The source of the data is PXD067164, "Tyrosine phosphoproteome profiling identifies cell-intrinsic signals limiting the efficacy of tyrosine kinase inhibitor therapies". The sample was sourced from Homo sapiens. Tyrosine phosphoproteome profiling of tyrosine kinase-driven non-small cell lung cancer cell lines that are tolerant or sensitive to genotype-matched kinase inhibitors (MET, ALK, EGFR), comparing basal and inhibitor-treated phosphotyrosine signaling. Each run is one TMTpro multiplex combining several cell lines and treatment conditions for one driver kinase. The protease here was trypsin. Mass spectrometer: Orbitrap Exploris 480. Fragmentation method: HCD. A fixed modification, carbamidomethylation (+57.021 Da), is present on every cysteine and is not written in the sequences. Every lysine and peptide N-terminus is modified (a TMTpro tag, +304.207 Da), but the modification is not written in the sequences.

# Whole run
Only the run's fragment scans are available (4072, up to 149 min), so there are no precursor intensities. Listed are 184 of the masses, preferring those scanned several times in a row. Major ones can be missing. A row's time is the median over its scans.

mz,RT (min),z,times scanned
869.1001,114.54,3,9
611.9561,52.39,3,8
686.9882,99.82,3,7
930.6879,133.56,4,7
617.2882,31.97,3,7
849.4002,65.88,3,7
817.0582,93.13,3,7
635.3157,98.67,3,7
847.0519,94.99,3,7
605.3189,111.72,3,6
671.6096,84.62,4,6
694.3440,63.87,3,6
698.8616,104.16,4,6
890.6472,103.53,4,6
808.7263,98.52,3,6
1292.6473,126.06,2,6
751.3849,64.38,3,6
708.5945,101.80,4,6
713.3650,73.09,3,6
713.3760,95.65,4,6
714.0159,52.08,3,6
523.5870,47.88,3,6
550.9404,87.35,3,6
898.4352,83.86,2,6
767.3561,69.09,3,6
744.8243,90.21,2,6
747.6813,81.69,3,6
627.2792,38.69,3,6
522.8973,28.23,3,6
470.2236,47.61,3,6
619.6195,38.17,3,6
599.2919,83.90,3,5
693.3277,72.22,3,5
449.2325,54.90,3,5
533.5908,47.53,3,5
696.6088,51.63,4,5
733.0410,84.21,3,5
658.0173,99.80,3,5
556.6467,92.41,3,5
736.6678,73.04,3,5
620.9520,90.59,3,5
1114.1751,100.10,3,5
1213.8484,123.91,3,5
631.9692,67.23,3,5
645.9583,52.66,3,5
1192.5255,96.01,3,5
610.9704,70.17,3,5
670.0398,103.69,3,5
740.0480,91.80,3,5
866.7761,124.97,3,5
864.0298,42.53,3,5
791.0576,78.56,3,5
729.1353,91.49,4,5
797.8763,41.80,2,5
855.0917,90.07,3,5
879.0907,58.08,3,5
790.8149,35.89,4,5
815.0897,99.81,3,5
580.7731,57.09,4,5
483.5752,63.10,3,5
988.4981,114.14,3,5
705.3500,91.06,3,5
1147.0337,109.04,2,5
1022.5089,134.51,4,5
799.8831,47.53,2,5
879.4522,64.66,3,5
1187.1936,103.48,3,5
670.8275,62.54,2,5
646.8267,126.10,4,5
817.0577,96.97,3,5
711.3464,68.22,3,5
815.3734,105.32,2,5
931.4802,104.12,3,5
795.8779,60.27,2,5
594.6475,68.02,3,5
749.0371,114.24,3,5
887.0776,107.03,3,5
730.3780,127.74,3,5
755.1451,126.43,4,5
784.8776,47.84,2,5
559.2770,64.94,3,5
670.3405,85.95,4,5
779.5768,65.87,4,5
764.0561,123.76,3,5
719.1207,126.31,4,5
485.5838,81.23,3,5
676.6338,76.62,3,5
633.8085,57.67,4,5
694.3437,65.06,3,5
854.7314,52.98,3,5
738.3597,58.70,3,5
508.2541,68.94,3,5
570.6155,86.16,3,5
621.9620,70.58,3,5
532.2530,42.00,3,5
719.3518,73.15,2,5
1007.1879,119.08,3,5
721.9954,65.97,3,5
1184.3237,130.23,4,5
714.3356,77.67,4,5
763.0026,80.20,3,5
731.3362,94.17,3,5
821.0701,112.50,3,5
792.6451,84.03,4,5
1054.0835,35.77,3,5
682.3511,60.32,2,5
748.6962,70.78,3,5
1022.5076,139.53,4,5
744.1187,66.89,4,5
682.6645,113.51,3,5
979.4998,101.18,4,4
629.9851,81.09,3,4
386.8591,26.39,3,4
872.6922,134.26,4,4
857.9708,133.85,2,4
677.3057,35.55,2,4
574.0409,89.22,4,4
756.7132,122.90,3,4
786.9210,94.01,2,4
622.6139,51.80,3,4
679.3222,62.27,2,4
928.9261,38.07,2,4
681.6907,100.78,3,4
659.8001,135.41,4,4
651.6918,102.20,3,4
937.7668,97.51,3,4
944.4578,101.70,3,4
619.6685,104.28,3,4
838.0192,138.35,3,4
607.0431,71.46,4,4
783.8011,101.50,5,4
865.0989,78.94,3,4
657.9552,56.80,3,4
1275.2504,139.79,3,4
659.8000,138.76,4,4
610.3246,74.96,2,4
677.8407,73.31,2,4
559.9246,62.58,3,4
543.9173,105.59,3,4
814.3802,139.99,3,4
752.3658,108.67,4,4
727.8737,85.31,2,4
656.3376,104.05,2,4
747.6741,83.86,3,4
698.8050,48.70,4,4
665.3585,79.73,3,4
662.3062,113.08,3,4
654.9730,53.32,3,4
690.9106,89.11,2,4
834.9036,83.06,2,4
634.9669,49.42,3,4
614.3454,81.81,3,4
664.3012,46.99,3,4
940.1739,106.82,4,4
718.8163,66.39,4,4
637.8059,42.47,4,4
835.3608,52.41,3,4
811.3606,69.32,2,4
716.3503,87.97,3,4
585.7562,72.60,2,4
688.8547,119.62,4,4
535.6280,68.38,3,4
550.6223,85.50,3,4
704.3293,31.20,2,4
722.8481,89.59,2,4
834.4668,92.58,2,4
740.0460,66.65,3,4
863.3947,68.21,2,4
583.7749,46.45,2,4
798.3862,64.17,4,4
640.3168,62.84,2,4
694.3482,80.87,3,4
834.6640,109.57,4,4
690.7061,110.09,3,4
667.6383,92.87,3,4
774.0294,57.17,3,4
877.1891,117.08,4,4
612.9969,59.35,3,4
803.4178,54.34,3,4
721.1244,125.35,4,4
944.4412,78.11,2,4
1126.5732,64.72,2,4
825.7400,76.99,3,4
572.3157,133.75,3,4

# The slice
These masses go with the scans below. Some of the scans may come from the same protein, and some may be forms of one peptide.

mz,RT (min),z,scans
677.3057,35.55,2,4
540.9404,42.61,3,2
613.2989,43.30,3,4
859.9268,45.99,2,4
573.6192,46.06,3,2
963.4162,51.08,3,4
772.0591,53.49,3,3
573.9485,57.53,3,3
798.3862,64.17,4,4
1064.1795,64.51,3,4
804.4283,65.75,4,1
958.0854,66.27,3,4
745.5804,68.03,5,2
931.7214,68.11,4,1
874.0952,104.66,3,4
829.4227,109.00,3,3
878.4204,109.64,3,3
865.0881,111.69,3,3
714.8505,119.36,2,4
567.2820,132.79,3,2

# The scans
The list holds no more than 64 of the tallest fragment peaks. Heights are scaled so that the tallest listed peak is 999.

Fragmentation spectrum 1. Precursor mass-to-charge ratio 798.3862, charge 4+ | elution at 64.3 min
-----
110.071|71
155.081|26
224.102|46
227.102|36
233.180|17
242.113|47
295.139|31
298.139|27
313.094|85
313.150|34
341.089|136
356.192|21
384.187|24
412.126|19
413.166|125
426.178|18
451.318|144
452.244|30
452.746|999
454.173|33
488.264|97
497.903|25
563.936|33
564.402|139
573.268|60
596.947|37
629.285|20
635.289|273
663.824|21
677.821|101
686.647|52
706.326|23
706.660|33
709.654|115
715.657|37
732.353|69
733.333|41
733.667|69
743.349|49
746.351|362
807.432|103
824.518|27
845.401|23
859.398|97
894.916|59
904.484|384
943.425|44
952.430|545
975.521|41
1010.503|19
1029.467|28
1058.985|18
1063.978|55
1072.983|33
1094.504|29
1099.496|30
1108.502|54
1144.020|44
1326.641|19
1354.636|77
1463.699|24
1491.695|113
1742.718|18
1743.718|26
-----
Peak annotations: 451.32 -> y1; 564.40 -> y2; 807.43 -> y3; 904.48 -> y4; 452.75 -> y4++; 975.52 -> y5; 488.26 -> y5++; 1010.50 -> b5; 1354.64 -> b8; 677.82 -> b8++; 1491.70 -> b9; 746.35 -> b9++; 497.90 -> b9+++; 859.40 -> b11++; 573.27 -> b11+++; 894.92 -> b12++; 596.95 -> b12+++; 952.43 -> b13++; 635.29 -> b13+++; 1029.47 -> b15++; 686.65 -> b15+++; 1072.98 -> b16++; 715.66 -> b16+++; 1108.50 -> b17++; 1144.02 -> b18++; 943.43 -> b13-H2O++; 1063.98 -> b16-H2O++; 1099.50 -> b17-H2O++; 1326.64 -> a8; 1463.70 -> a9; 155.08 -> internal PG; 224.10 -> internal PGS-H2O; 227.10 -> internal PE; 242.11 -> internal PGS; 298.14 -> internal PEA; 313.09 -> internal PY(+79.97)-CO; 313.15 -> internal PGSA; 341.09 -> internal PY(+79.97); 384.19 -> internal PGSAA; 412.13 -> internal APY(+79.97); 413.17 -> internal PEAD; 454.17 -> internal PY(+79.97)L; 110.07 -> imm. H
Best hit: YCRPESQEHPEADPGSAAPY(+79.97)LK
Posterior probability: 99%

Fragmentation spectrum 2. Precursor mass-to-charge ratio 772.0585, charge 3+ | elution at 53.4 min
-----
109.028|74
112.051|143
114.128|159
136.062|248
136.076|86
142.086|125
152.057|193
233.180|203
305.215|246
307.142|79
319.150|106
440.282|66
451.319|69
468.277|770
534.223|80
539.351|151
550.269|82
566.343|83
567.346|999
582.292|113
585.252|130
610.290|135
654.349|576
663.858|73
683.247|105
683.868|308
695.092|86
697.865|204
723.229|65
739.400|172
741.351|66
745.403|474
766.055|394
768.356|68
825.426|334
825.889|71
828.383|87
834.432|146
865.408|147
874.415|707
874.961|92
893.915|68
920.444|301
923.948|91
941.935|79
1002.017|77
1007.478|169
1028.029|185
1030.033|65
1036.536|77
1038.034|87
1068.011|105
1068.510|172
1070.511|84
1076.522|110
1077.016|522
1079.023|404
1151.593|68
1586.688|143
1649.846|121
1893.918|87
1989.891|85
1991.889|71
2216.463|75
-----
Peak annotations: 451.32 -> y1; 920.44 -> y4; 1007.48 -> y5; 582.29 -> y6++; 825.89 -> y11++; 874.42 -> y12++; 923.95 -> y13++; 468.28 -> b1; 567.35 -> b2; 1151.59 -> b8; 654.35 -> b9++; 697.87 -> b10++; 768.36 -> y10-H2O++; 865.41 -> y12-H2O++; 440.28 -> a1; 539.35 -> a2; 739.40 -> precursor-H3PO4+++; 766.06 -> precursor-H2O+++; 585.25 -> internal PPSSTD; 136.08 -> imm. Y; 305.22 -> whole tag
Best hit: YVPPSSTDRSPY(+79.97)EK
Posterior probability: 99%

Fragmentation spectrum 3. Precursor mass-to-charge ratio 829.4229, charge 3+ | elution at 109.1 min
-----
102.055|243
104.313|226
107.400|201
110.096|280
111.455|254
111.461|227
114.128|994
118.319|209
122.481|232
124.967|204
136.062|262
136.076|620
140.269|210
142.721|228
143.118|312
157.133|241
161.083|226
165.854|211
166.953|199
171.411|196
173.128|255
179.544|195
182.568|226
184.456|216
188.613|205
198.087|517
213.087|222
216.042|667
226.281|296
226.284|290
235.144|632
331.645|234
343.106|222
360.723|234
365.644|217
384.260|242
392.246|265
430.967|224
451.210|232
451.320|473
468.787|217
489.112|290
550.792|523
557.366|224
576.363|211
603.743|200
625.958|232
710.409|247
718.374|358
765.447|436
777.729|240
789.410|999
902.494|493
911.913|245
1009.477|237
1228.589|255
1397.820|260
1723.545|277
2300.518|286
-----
Peak annotations: 451.32 -> y1; 765.45 -> y4; 392.25 -> b1; 718.37 -> b3; 789.41 -> b4; 902.49 -> b5; 102.06 -> imm. E; 136.08 -> imm. Y; 216.04 -> imm. Y(ph)
Best hit: SYYAINTVY(+79.97)VYGQEK
Posterior probability: 40%
Competing matches: SYYAINTVYVY(+79.97)GQEK (35%); SYYAINT(+79.97)VYVYGQEK (15%)

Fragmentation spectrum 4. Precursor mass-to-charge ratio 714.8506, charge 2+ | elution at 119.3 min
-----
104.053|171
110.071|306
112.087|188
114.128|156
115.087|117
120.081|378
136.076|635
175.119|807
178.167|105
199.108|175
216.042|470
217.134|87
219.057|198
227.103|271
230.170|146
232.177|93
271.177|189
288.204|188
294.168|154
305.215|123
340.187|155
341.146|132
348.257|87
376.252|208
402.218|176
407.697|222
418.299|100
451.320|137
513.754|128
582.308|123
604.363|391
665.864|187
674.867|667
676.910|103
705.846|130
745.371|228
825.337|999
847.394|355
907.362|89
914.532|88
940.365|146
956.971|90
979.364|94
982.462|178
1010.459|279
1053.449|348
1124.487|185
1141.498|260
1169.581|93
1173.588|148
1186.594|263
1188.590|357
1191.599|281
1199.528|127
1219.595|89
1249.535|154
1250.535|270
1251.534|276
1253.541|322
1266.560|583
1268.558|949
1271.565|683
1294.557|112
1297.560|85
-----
Peak annotations: 175.12 -> y1; 288.20 -> y2; 582.31 -> y4; 825.34 -> y5; 940.37 -> y6; 1053.45 -> y7; 376.25 -> b1; 604.36 -> b3; 847.39 -> b4; 1010.46 -> b5; 1141.50 -> b6; 271.18 -> y2-NH3; 402.22 -> y3-NH3; 348.26 -> a1; 982.46 -> a5; 665.86 -> precursor-H3PO4++; 705.85 -> precursor-H2O++; 104.05 -> imm. M; 112.09 -> imm. R-NH3; 136.08 -> imm. Y; 216.04 -> imm. Y(ph); 305.22 -> whole tag
Best hit: ALDY(+79.97)YMLR
Posterior probability: 99%

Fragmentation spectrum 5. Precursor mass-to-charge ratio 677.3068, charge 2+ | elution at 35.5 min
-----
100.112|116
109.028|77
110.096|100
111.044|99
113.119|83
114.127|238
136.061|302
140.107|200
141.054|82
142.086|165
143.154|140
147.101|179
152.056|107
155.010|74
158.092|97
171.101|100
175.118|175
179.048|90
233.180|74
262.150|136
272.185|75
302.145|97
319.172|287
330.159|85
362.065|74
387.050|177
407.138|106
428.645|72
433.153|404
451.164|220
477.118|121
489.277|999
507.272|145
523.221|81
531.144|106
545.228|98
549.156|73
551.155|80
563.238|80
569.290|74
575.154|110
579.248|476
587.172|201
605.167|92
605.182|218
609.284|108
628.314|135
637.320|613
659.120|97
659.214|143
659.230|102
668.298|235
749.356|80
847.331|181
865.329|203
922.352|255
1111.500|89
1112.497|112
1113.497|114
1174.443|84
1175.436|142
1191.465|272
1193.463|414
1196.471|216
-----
Peak annotations: 175.12 -> y1; 262.15 -> y2; 319.17 -> y3; 489.28 -> y5; 847.33 -> y7; 507.27 -> b2; 865.33 -> b4; 922.35 -> b5; 158.09 -> y1-NH3; 302.15 -> y3-NH3; 628.31 -> precursor-H3PO4++; 668.30 -> precursor-H2O++
Best hit: SDY(+79.97)DGIGSR
Posterior probability: 99%

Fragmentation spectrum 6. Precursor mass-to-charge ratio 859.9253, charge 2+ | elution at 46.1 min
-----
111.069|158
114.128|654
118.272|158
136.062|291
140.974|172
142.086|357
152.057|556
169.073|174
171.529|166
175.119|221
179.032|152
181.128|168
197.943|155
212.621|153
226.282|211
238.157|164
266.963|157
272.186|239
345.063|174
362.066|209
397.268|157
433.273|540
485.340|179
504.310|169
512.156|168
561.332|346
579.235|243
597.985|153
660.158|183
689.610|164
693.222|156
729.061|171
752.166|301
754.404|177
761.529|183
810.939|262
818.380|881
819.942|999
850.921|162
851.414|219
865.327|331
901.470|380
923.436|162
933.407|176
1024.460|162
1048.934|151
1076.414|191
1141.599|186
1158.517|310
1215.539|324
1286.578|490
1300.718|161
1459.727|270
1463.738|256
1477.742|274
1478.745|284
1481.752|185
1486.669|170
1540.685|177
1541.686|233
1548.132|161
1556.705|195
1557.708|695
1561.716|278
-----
Peak annotations: 175.12 -> y1; 818.38 -> y6; 933.41 -> y7; 1158.52 -> y9; 1215.54 -> y10; 1286.58 -> y11; 433.27 -> b1; 504.31 -> b2; 561.33 -> b3; 901.47 -> b6; 810.94 -> precursor-H3PO4++; 850.92 -> precursor-H2O++; 851.41 -> precursor-NH3++
Best hit: QAGPQDTVVY(+79.97)TR
Posterior probability: 99%

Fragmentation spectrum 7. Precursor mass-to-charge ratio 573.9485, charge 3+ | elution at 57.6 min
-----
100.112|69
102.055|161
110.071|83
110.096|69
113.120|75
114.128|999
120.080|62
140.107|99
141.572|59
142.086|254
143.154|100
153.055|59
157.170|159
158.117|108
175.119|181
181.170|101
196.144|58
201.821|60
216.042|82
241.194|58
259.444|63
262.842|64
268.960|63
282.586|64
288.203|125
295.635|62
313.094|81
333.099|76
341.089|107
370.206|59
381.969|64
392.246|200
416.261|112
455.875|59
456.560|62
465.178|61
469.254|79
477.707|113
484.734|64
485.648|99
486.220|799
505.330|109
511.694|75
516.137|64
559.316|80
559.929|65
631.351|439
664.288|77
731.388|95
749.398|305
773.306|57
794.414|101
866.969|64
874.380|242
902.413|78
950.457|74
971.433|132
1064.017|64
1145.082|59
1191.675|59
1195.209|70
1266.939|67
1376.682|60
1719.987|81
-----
Peak annotations: 175.12 -> y1; 288.20 -> y2; 416.26 -> y3; 631.35 -> y5; 874.38 -> y6; 971.43 -> y7; 486.22 -> y7++; 392.25 -> b1; 505.33 -> b2; 749.40 -> b4; 477.71 -> y7-NH3++; 731.39 -> b4-H2O; 370.21 -> internal QQI; 102.06 -> imm. E; 216.04 -> imm. Y(ph)
Best hit: SLEDPY(+79.97)SQQIR
Posterior probability: 99%

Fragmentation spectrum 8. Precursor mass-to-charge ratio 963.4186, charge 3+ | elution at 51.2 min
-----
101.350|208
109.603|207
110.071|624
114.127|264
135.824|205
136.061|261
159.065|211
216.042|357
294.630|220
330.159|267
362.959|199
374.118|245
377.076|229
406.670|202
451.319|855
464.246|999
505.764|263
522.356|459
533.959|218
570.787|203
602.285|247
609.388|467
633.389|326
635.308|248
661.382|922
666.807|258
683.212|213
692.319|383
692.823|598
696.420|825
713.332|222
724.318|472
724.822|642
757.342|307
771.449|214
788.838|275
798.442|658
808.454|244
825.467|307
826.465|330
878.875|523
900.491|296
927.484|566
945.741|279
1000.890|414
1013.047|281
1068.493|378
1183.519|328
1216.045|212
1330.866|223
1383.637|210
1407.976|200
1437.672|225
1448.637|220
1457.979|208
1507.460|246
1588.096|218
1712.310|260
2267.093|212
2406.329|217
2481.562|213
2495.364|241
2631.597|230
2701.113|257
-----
Peak annotations: 451.32 -> y1; 522.36 -> y2; 609.39 -> y3; 696.42 -> y4; 825.47 -> y5; 1068.49 -> y6; 1183.52 -> y7; 661.38 -> b4; 798.44 -> b5; 927.48 -> b6; 464.25 -> b6++; 602.29 -> b8++; 666.81 -> b9++; 724.32 -> b10++; 788.84 -> b11++; 1383.64 -> b10-CH4SO; 633.39 -> a4; 374.12 -> internal EED; 110.07 -> imm. H; 216.04 -> imm. Y(ph); 724.82 -> b10++ 13C
Best hit: GLGEHEM(+15.99)EEDEEDY(+79.97)ESSAK
Posterior probability: 99%

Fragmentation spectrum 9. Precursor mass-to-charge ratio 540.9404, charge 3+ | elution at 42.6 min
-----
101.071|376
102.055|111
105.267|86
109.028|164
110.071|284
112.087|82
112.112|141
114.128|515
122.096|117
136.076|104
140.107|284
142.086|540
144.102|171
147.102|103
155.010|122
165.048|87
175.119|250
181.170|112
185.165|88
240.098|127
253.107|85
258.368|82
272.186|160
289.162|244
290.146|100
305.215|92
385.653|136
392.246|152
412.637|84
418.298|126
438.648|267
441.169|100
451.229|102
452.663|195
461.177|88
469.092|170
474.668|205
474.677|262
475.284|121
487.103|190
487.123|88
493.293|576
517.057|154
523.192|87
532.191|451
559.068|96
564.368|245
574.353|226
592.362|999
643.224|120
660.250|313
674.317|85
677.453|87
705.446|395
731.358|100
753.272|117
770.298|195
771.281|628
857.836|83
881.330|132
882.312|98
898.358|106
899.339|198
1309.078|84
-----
Peak annotations: 175.12 -> y1; 289.16 -> y2; 532.19 -> y3; 660.25 -> y4; 392.25 -> b1; 493.29 -> b2; 592.36 -> b3; 705.45 -> b4; 643.22 -> y4-NH3; 771.28 -> y5-NH3; 899.34 -> y6-NH3; 475.28 -> b2-H2O; 574.35 -> b3-H2O; 564.37 -> a3; 677.45 -> a4; 101.07 -> imm. Q; 112.09 -> imm. R-NH3; 136.08 -> imm. Y; 305.22 -> whole tag
Best hit: STVLQQQY(+79.97)NR
Posterior probability: 99%

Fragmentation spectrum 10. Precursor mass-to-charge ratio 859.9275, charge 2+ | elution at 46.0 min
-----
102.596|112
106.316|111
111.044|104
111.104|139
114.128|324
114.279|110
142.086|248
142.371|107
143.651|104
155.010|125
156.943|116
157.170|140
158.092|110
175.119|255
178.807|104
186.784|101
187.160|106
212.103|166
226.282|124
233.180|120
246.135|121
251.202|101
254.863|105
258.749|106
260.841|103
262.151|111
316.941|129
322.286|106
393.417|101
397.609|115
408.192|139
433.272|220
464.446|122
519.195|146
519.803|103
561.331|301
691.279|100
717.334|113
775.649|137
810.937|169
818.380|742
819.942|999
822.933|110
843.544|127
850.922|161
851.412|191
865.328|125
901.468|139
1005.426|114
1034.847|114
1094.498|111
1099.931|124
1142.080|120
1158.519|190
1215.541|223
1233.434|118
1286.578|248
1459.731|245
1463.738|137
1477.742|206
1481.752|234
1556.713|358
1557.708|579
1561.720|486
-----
Same precursor as scan 6 and at about the same time. The peaks in common include that scan's b1, b3, b6, y1, y6, y9, y10 and y11.
Peak annotations: 175.12 -> y1; 519.20 -> y3; 717.33 -> y5; 818.38 -> y6; 1158.52 -> y9; 1215.54 -> y10; 1286.58 -> y11; 433.27 -> b1; 561.33 -> b3; 901.47 -> b6; 158.09 -> y1-NH3; 810.94 -> precursor-H3PO4++; 850.92 -> precursor-H2O++; 851.41 -> precursor-NH3++
Best hit: QAGPQDTVVY(+79.97)TR
Posterior probability: 99%

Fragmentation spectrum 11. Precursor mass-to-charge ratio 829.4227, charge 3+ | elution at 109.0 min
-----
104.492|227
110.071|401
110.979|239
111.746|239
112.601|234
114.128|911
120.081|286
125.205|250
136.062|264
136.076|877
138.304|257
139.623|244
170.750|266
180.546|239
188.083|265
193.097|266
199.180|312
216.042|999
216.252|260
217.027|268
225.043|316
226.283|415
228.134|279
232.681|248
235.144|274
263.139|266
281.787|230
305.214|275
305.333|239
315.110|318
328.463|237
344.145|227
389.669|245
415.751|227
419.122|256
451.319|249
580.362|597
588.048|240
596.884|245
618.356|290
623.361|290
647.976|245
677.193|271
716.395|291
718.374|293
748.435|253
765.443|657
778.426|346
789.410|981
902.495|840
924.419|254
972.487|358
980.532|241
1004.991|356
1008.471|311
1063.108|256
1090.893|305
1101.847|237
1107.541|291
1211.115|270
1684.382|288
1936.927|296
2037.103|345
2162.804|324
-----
Peak annotations: 451.32 -> y1; 580.36 -> y2; 765.44 -> y4; 1008.47 -> y5; 1107.54 -> y6; 718.37 -> b3; 789.41 -> b4; 902.50 -> b5; 136.08 -> imm. Y; 216.04 -> imm. Y(ph); 305.21 -> whole tag
Best hit: SYYAINTVYVY(+79.97)GQEK
Posterior probability: 99%

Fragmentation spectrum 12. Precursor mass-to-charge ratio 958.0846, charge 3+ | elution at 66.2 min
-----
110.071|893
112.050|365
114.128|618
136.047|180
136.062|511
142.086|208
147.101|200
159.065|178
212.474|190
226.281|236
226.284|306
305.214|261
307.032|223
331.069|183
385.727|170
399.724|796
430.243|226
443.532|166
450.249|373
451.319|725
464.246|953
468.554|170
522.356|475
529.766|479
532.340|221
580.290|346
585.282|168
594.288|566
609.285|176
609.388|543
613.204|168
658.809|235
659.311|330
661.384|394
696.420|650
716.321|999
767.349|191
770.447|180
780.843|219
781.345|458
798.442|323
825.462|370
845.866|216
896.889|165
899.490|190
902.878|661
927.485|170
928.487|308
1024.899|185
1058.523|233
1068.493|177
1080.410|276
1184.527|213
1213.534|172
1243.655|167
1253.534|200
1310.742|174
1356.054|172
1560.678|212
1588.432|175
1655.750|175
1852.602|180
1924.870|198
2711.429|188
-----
Relative to scan 8, the neutral mass is about 16.00 Da lighter. Shared peaks include scan 8's b6, b6++, y1, y2, y3, y4, y5 and y6. Moved by the same mass, divided by the ion's charge: scan 8's b8++ to 594.29, b9++ to 658.81, b10++ to 716.32, b11++ to 780.84.
Peak annotations: 451.32 -> y1; 522.36 -> y2; 609.39 -> y3; 696.42 -> y4; 825.46 -> y5; 1068.49 -> y6; 532.34 -> b3; 661.38 -> b4; 798.44 -> b5; 399.72 -> b5++; 927.49 -> b6; 464.25 -> b6++; 1058.52 -> b7; 529.77 -> b7++; 594.29 -> b8++; 658.81 -> b9++; 716.32 -> b10++; 1560.68 -> b11; 780.84 -> b11++; 902.88 -> b13++; 585.28 -> b8-H2O++; 770.45 -> a5; 899.49 -> a6; 110.07 -> imm. H; 305.21 -> whole tag; 659.31 -> b9++ 13C
Best hit: GLGEHEMEEDEEDY(+79.97)ESSAK
Posterior probability: 99%

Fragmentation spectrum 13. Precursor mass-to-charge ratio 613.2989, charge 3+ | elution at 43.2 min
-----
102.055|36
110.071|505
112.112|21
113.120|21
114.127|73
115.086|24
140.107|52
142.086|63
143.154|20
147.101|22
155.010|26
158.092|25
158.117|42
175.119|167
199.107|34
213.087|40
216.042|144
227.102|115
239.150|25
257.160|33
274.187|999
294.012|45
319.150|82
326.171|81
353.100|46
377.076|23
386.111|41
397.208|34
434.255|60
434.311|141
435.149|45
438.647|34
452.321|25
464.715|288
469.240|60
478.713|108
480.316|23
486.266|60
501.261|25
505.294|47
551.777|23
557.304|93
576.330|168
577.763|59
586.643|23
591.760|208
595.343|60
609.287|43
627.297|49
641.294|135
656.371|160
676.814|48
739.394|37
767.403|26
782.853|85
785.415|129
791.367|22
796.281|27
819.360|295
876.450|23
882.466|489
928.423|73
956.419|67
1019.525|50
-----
Peak annotations: 175.12 -> y1; 274.19 -> y2; 486.27 -> y4; 557.30 -> y5; 656.37 -> y6; 785.42 -> y7; 882.47 -> y8; 1019.53 -> y9; 434.26 -> b1; 505.29 -> b2; 576.33 -> b3; 819.36 -> b4; 956.42 -> b5; 478.71 -> b5++; 591.76 -> b7++; 641.29 -> b8++; 676.81 -> b9++; 782.85 -> b11++; 158.09 -> y1-NH3; 257.16 -> y2-NH3; 469.24 -> y4-NH3; 767.40 -> y7-H2O; 501.26 -> y9-H2O++; 791.37 -> a4; 928.42 -> a5; 199.11 -> internal PE-CO; 213.09 -> internal PD; 227.10 -> internal PE; 326.17 -> internal PEV; 386.11 -> internal AAY(+79.97); 397.21 -> internal PEVA; 609.29 -> internal PEVAPD; 102.06 -> imm. E; 110.07 -> imm. H; 216.04 -> imm. Y(ph)
Best hit: EAAY(+79.97)HPEVAPDVR
Posterior probability: 99%

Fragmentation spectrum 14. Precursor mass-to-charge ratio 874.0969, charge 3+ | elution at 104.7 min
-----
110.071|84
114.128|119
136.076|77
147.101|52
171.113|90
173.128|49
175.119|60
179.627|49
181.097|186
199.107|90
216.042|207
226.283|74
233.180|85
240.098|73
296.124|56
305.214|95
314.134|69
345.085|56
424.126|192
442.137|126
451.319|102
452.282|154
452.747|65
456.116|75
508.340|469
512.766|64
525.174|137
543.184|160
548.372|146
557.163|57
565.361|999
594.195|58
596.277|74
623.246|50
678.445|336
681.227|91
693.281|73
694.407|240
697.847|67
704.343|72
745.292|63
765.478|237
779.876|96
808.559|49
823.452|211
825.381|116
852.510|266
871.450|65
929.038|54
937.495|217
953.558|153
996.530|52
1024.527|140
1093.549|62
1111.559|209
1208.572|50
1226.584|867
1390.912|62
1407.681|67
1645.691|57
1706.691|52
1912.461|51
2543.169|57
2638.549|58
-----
Peak annotations: 451.32 -> y1; 508.34 -> y2; 678.45 -> y4; 765.48 -> y5; 852.51 -> y6; 953.56 -> y7; 697.85 -> y10++; 452.28 -> b1; 565.36 -> b2; 694.41 -> b3; 823.45 -> b4; 937.50 -> b5; 1024.53 -> b6; 1111.56 -> b7; 1226.58 -> b8; 1093.55 -> b7-H2O; 1208.57 -> b8-H2O; 996.53 -> a6; 171.11 -> internal LG; 181.10 -> internal PT-H2O; 199.11 -> internal PT; 296.12 -> internal DPT-H2O; 314.13 -> internal DPT; 345.09 -> internal TY(+79.97); 424.13 -> internal PTY(+79.97)-H2O; 442.14 -> internal PTY(+79.97); 543.18 -> internal PTY(+79.97)T; 557.16 -> internal DPTY(+79.97); 136.08 -> imm. Y; 216.04 -> imm. Y(ph); 305.21 -> whole tag
Best hit: FLEENSSDPTY(+79.97)TSSLGGK
Posterior probability: 80%
Competing matches: FLEENSSDPT(+79.97)YTSSLGGK (20%)

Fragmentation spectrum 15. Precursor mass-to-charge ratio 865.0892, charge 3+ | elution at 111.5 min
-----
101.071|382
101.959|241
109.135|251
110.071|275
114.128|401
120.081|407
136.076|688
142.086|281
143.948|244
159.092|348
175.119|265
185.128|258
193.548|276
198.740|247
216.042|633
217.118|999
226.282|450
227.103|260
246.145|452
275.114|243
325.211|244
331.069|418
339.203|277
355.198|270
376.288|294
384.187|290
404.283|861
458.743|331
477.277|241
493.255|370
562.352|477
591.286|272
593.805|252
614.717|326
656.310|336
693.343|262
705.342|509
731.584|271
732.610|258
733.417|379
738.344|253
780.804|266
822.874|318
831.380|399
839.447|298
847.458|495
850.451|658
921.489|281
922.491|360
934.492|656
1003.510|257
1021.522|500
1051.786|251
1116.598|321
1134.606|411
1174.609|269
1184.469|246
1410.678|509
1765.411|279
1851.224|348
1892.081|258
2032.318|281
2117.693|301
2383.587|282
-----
Peak annotations: 246.15 -> y2; 404.28 -> b1; 562.35 -> b3; 733.42 -> b5; 847.46 -> b7; 934.49 -> b8; 1021.52 -> b9; 1134.61 -> b10; 1003.51 -> b9-H2O; 1116.60 -> b10-H2O; 376.29 -> a1; 339.20 -> internal PAVA; 384.19 -> internal TNPA; 136.08 -> imm. Y; 216.04 -> imm. Y(ph)
Best hit: VSAGNGGSSLSY(+79.97)TNPAVAATSANL
Posterior probability: 85%
Competing matches: anything else (15%)

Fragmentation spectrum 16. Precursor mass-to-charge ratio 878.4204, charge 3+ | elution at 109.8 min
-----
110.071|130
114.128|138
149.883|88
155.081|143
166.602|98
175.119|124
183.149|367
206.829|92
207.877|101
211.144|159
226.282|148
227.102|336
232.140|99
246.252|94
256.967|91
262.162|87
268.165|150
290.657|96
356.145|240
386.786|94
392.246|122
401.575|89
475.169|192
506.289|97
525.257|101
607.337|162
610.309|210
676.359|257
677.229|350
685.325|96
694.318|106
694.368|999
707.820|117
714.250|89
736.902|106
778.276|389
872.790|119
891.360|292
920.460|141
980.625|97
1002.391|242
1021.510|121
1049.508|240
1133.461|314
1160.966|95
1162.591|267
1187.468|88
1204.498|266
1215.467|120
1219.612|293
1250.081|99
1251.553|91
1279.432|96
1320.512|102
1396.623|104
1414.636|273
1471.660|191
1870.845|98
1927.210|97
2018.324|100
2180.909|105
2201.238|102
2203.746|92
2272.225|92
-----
Peak annotations: 175.12 -> y1; 232.14 -> y2; 475.17 -> y3; 677.23 -> y5; 778.28 -> y6; 891.36 -> y7; 1133.46 -> y9; 1204.50 -> y10; 1414.64 -> y12; 707.82 -> y12++; 1471.66 -> y13; 392.25 -> b1; 506.29 -> b2; 607.34 -> b3; 694.37 -> b4; 920.46 -> b6; 1049.51 -> b7; 1162.59 -> b8; 1219.61 -> b9; 1002.39 -> y8-NH3; 1187.47 -> y10-NH3; 1396.62 -> y12-H2O; 676.36 -> b4-H2O; 1021.51 -> a7; 155.08 -> internal GP; 183.15 -> internal PL-CO; 211.14 -> internal PL; 227.10 -> internal PE; 268.17 -> internal LGP; 356.15 -> internal PEE
Best hit: SNTSPEELGPLANQLTSDY(+79.97)GR
Posterior probability: 99%

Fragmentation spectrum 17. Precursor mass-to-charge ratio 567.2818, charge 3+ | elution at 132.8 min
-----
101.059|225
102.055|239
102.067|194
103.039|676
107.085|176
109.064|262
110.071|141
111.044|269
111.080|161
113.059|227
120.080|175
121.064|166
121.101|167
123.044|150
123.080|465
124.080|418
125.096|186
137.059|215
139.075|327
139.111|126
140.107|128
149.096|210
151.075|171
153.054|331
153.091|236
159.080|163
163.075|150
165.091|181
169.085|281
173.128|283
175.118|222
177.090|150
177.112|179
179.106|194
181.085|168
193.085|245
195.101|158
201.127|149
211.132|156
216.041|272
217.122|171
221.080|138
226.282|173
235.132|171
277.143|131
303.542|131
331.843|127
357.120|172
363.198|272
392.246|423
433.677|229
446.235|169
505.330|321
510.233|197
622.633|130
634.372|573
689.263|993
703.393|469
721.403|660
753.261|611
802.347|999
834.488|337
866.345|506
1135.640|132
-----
Peak annotations: 175.12 -> y1; 363.20 -> y3; 510.23 -> y4; 753.26 -> y5; 866.35 -> y6; 433.68 -> y6++; 392.25 -> b1; 505.33 -> b2; 634.37 -> b3; 721.40 -> b4; 834.49 -> b5; 446.24 -> y4-CH4SO; 689.26 -> y5-CH4SO; 802.35 -> y6-CH4SO; 703.39 -> b4-H2O; 102.06 -> imm. E; 216.04 -> imm. Y(ph)
Best hit: SLESLIY(+79.97)M(+15.99)STR
Posterior probability: 99%

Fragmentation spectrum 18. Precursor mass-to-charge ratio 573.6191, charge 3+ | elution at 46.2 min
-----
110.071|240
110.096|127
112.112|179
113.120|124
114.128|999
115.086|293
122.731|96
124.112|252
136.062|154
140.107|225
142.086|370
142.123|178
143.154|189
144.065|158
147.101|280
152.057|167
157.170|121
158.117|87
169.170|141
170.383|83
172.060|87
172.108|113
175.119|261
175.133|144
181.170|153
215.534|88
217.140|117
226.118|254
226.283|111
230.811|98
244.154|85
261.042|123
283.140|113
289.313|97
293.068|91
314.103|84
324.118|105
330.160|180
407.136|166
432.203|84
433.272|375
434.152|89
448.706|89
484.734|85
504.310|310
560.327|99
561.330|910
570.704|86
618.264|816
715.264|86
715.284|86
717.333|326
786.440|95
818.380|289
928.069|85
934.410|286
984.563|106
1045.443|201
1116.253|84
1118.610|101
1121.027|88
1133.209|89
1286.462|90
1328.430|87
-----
Same neutral mass as scan 6, at another charge and at about the same time. The peaks in common include scan 6's b1, b2, b3, y1 and y6.
Peak annotations: 175.12 -> y1; 618.26 -> y4; 717.33 -> y5; 818.38 -> y6; 433.27 -> b1; 504.31 -> b2; 561.33 -> b3; 786.44 -> b5; 226.12 -> internal AGP; 283.14 -> internal GPQ
Best hit: QAGPQDTVVY(+79.97)TR
Posterior probability: 99%

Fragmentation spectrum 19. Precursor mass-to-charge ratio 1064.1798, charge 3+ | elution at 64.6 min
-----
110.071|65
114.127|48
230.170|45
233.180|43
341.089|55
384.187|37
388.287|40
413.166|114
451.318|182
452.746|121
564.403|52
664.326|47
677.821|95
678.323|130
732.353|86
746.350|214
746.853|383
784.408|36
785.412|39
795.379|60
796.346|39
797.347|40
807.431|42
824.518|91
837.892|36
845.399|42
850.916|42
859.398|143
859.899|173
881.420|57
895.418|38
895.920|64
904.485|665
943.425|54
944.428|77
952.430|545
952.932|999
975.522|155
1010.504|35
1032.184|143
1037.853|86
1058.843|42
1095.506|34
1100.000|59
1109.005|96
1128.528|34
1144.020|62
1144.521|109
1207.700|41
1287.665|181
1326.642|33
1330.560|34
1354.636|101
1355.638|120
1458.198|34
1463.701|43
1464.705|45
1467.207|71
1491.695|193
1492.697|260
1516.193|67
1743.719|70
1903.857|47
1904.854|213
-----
The same neutral mass as scan 1, at another charge and at about the same time. The peaks in common include that scan's b13++, b18++, y1, y2, y3, y4, y4++ and y5.
Peak annotations: 451.32 -> y1; 564.40 -> y2; 807.43 -> y3; 904.49 -> y4; 452.75 -> y4++; 975.52 -> y5; 1287.67 -> y9; 784.41 -> b3; 1010.50 -> b5; 1354.64 -> b8; 677.82 -> b8++; 1491.70 -> b9; 746.35 -> b9++; 859.40 -> b11++; 1903.86 -> b13; 952.43 -> b13++; 1144.02 -> b18++; 943.43 -> b13-H2O++; 1326.64 -> a8; 1463.70 -> a9; 341.09 -> internal PY(+79.97); 384.19 -> internal PGSAA; 413.17 -> internal PEAD; 110.07 -> imm. H; 678.32 -> b8++ 13C; 746.85 -> b9++ 13C; 859.90 -> b11++ 13C; 952.93 -> b13++ 13C; 1144.52 -> b18++ 13C; 1355.64 -> b8 13C; 1464.71 -> a9 13C; 1492.70 -> b9 13C
Best hit: YCRPESQEHPEADPGSAAPY(+79.97)LK
Posterior probability: 99%

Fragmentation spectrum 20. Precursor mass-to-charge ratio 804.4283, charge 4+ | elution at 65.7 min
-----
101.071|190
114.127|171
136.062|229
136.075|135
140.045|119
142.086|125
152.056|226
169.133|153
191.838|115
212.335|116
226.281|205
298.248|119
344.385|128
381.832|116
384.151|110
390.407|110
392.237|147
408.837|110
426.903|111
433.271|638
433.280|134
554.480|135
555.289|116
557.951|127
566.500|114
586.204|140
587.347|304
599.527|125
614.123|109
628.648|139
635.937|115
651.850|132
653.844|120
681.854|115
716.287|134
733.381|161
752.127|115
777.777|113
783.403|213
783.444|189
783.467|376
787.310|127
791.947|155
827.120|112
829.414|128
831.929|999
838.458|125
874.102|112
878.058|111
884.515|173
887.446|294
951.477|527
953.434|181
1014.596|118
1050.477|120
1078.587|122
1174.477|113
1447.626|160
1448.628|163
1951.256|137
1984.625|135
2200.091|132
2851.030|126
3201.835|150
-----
Peak annotations: 653.84 -> y9++; 783.40 -> y12++; 831.93 -> y13++; 433.27 -> b1; 587.35 -> b3; 783.47 -> b5; 884.52 -> b6; 887.45 -> y14-NH3++; 951.48 -> y15-NH3++; 2200.09 -> y18-NH3; 101.07 -> imm. Q; 136.08 -> imm. Y
Best hit: QPGPVTNGQLQQPTTGAASGGY(+79.97)IKR
Posterior probability: 90%

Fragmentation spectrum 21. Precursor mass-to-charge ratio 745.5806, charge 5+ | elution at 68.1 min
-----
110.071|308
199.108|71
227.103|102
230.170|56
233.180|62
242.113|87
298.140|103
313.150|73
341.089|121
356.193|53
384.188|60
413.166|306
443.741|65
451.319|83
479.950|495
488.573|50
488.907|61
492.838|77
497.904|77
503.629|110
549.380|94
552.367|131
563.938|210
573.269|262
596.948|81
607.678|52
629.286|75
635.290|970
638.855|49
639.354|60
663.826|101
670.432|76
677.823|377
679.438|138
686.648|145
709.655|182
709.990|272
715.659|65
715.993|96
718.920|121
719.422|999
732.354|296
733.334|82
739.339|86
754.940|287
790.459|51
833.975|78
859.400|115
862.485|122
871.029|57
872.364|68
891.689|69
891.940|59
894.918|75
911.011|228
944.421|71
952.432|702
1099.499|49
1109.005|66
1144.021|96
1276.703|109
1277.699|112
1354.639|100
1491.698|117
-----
Against scan 19, this peptide measures about 533.35 Da heavier. Recurring here: scan 19's b8, b8++, b9, b11++, b13++, b18++ and y1. Shifted by that mass, divided by the ion's charge: that scan's y4++ to 719.42 (y6++ here).
Peak annotations: 451.32 -> y1; 552.37 -> y2; 492.84 -> y3++; 549.38 -> y4++; 719.42 -> y6++; 479.95 -> y6+++; 754.94 -> y7++; 503.63 -> y7+++; 790.46 -> y8++; 833.98 -> y9++; 862.49 -> y10++; 911.01 -> y11++; 607.68 -> y11+++; 1354.64 -> b8; 677.82 -> b8++; 1491.70 -> b9; 497.90 -> b9+++; 859.40 -> b11++; 573.27 -> b11+++; 894.92 -> b12++; 596.95 -> b12+++; 952.43 -> b13++; 635.29 -> b13+++; 686.65 -> b15+++; 715.66 -> b16+++; 739.34 -> b17+++; 1144.02 -> b18++; 1099.50 -> b17-H2O++; 199.11 -> internal PE-CO; 227.10 -> internal PE; 242.11 -> internal PGS; 298.14 -> internal PEA; 313.15 -> internal PGSA; 341.09 -> internal PY(+79.97); 384.19 -> internal PGSAA; 413.17 -> internal PEAD; 110.07 -> imm. H; 715.99 -> b16+++ 13C
Best hit: YCRPESQEHPEADPGSAAPY(+79.97)LKTK
Posterior probability: 99%

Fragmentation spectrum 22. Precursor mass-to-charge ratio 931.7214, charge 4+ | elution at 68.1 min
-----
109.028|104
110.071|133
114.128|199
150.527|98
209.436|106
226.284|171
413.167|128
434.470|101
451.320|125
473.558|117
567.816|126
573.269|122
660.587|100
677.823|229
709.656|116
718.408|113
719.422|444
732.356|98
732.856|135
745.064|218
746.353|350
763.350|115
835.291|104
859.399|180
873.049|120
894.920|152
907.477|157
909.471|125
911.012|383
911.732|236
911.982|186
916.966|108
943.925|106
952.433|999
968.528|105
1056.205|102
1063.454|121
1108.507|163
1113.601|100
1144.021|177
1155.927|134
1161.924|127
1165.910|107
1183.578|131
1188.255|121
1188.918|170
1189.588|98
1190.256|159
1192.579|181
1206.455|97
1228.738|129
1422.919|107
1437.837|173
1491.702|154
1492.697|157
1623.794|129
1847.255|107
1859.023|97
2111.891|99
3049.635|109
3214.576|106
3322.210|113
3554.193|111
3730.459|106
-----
The same neutral mass as scan 21, at another charge and at about the same time. Recurring here: scan 21's b11++, b11+++, b12++, b13++, b18++, y1, y6++ and y11++.
Peak annotations: 451.32 -> y1; 1437.84 -> y6; 719.42 -> y6++; 911.01 -> y11++; 968.53 -> y12++; 745.06 -> y15+++; 677.82 -> b8++; 1491.70 -> b9; 746.35 -> b9++; 859.40 -> b11++; 573.27 -> b11+++; 894.92 -> b12++; 952.43 -> b13++; 1108.51 -> b17++; 1144.02 -> b18++; 943.93 -> b13-NH3++; 413.17 -> internal PEAD; 110.07 -> imm. H; 1492.70 -> b9 13C
Best hit: YCRPESQEHPEADPGSAAPY(+79.97)LKTK
Posterior probability: 90%

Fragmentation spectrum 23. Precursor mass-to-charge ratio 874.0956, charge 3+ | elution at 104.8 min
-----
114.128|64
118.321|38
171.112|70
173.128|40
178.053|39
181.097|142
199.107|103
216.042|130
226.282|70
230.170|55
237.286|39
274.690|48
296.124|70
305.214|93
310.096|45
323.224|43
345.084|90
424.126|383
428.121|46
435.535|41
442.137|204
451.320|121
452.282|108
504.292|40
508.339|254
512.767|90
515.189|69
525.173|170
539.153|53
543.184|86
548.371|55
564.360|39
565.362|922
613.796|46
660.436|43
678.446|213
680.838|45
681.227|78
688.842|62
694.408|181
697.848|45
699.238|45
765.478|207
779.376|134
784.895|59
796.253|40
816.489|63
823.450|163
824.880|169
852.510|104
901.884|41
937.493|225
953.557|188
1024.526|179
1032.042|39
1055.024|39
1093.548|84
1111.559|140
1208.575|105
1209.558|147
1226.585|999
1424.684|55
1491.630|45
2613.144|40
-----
Peak annotations: 451.32 -> y1; 508.34 -> y2; 678.45 -> y4; 765.48 -> y5; 852.51 -> y6; 953.56 -> y7; 697.85 -> y10++; 452.28 -> b1; 565.36 -> b2; 694.41 -> b3; 823.45 -> b4; 937.49 -> b5; 1024.53 -> b6; 1111.56 -> b7; 1226.59 -> b8; 1424.68 -> b10; 660.44 -> y4-H2O; 688.84 -> y10-H2O++; 1093.55 -> b7-H2O; 1208.58 -> b8-H2O; 1209.56 -> b8-NH3; 171.11 -> internal LG; 181.10 -> internal PT-H2O; 199.11 -> internal PT; 345.08 -> internal TY(+79.97); 424.13 -> internal PTY(+79.97)-H2O; 442.14 -> internal PTY(+79.97); 543.18 -> internal PTY(+79.97)T; 216.04 -> imm. Y(ph); 305.21 -> whole tag
Best hit: FLEENSSDPTY(+79.97)TSSLGGK
Posterior probability: 95%

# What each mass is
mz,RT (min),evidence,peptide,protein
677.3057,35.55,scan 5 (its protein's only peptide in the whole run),SDY(+79.97)DGIGSR,DDX3X (rests on one peptide)
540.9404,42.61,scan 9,STVLQQQY(+79.97)NR,TLN1
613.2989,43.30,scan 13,EAAY(+79.97)HPEVAPDVR,TLN1
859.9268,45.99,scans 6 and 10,QAGPQDTVVY(+79.97)TR,SCEL
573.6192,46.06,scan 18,QAGPQDTVVY(+79.97)TR,SCEL
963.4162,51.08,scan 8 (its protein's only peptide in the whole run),GLGEHEM(+15.99)EEDEEDY(+79.97)ESSAK,LNPEP (rests on one peptide)
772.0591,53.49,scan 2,YVPPSSTDRSPY(+79.97)EK,MUC1
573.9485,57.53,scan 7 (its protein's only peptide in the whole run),SLEDPY(+79.97)SQQIR,INTS7 (rests on one peptide)
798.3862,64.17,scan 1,YCRPESQEHPEADPGSAAPY(+79.97)LK,STAT3
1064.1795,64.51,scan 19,YCRPESQEHPEADPGSAAPY(+79.97)LK,STAT3
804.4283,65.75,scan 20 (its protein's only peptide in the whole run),QPGPVTNGQLQQPTTGAASGGY(+79.97)IKR,SNAP23 (rests on one peptide)
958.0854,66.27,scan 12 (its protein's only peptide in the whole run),GLGEHEMEEDEEDY(+79.97)ESSAK,LNPEP (rests on one peptide)
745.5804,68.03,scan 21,YCRPESQEHPEADPGSAAPY(+79.97)LKTK,STAT3
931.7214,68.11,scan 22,YCRPESQEHPEADPGSAAPY(+79.97)LKTK,STAT3
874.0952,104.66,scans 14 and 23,FLEENSSDPTY(+79.97)TSSLGGK,EPHB4
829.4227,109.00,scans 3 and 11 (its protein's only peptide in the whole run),SYYAINTVYVY(+79.97)GQEK,RHOT1 (rests on one peptide)
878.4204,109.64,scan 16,SNTSPEELGPLANQLTSDY(+79.97)GR,TLN1
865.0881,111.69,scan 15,VSAGNGGSSLSY(+79.97)TNPAVAATSANL,MUC1
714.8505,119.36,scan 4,ALDY(+79.97)YMLR,TLN1
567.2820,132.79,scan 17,SLESLIY(+79.97)M(+15.99)STR,SCEL

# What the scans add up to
- Scans 1, 19, 21 and 22: 2 peptides of Signal transducer and activator of transcription 3 (STAT3, P40763). These scans cover residues 686-709 of its 770 residues.
- Scans 2 and 15: 2 peptides of Mucin-1 (MUC1, P15941). These scans cover residues 1218-1255 of its 1255 residues.
- Scans 4, 9, 13 and 16: 4 peptides of Talin-1 (TLN1, Q9Y490). These scans cover residues 67-74, 429-438, 1875-1895 and 2221-2233 of its 2541 residues.
- Scans 6, 10, 17 and 18: 2 peptides of Sciellin (SCEL, O95171). These scans cover residues 289-299 and 571-582 of its 688 residues.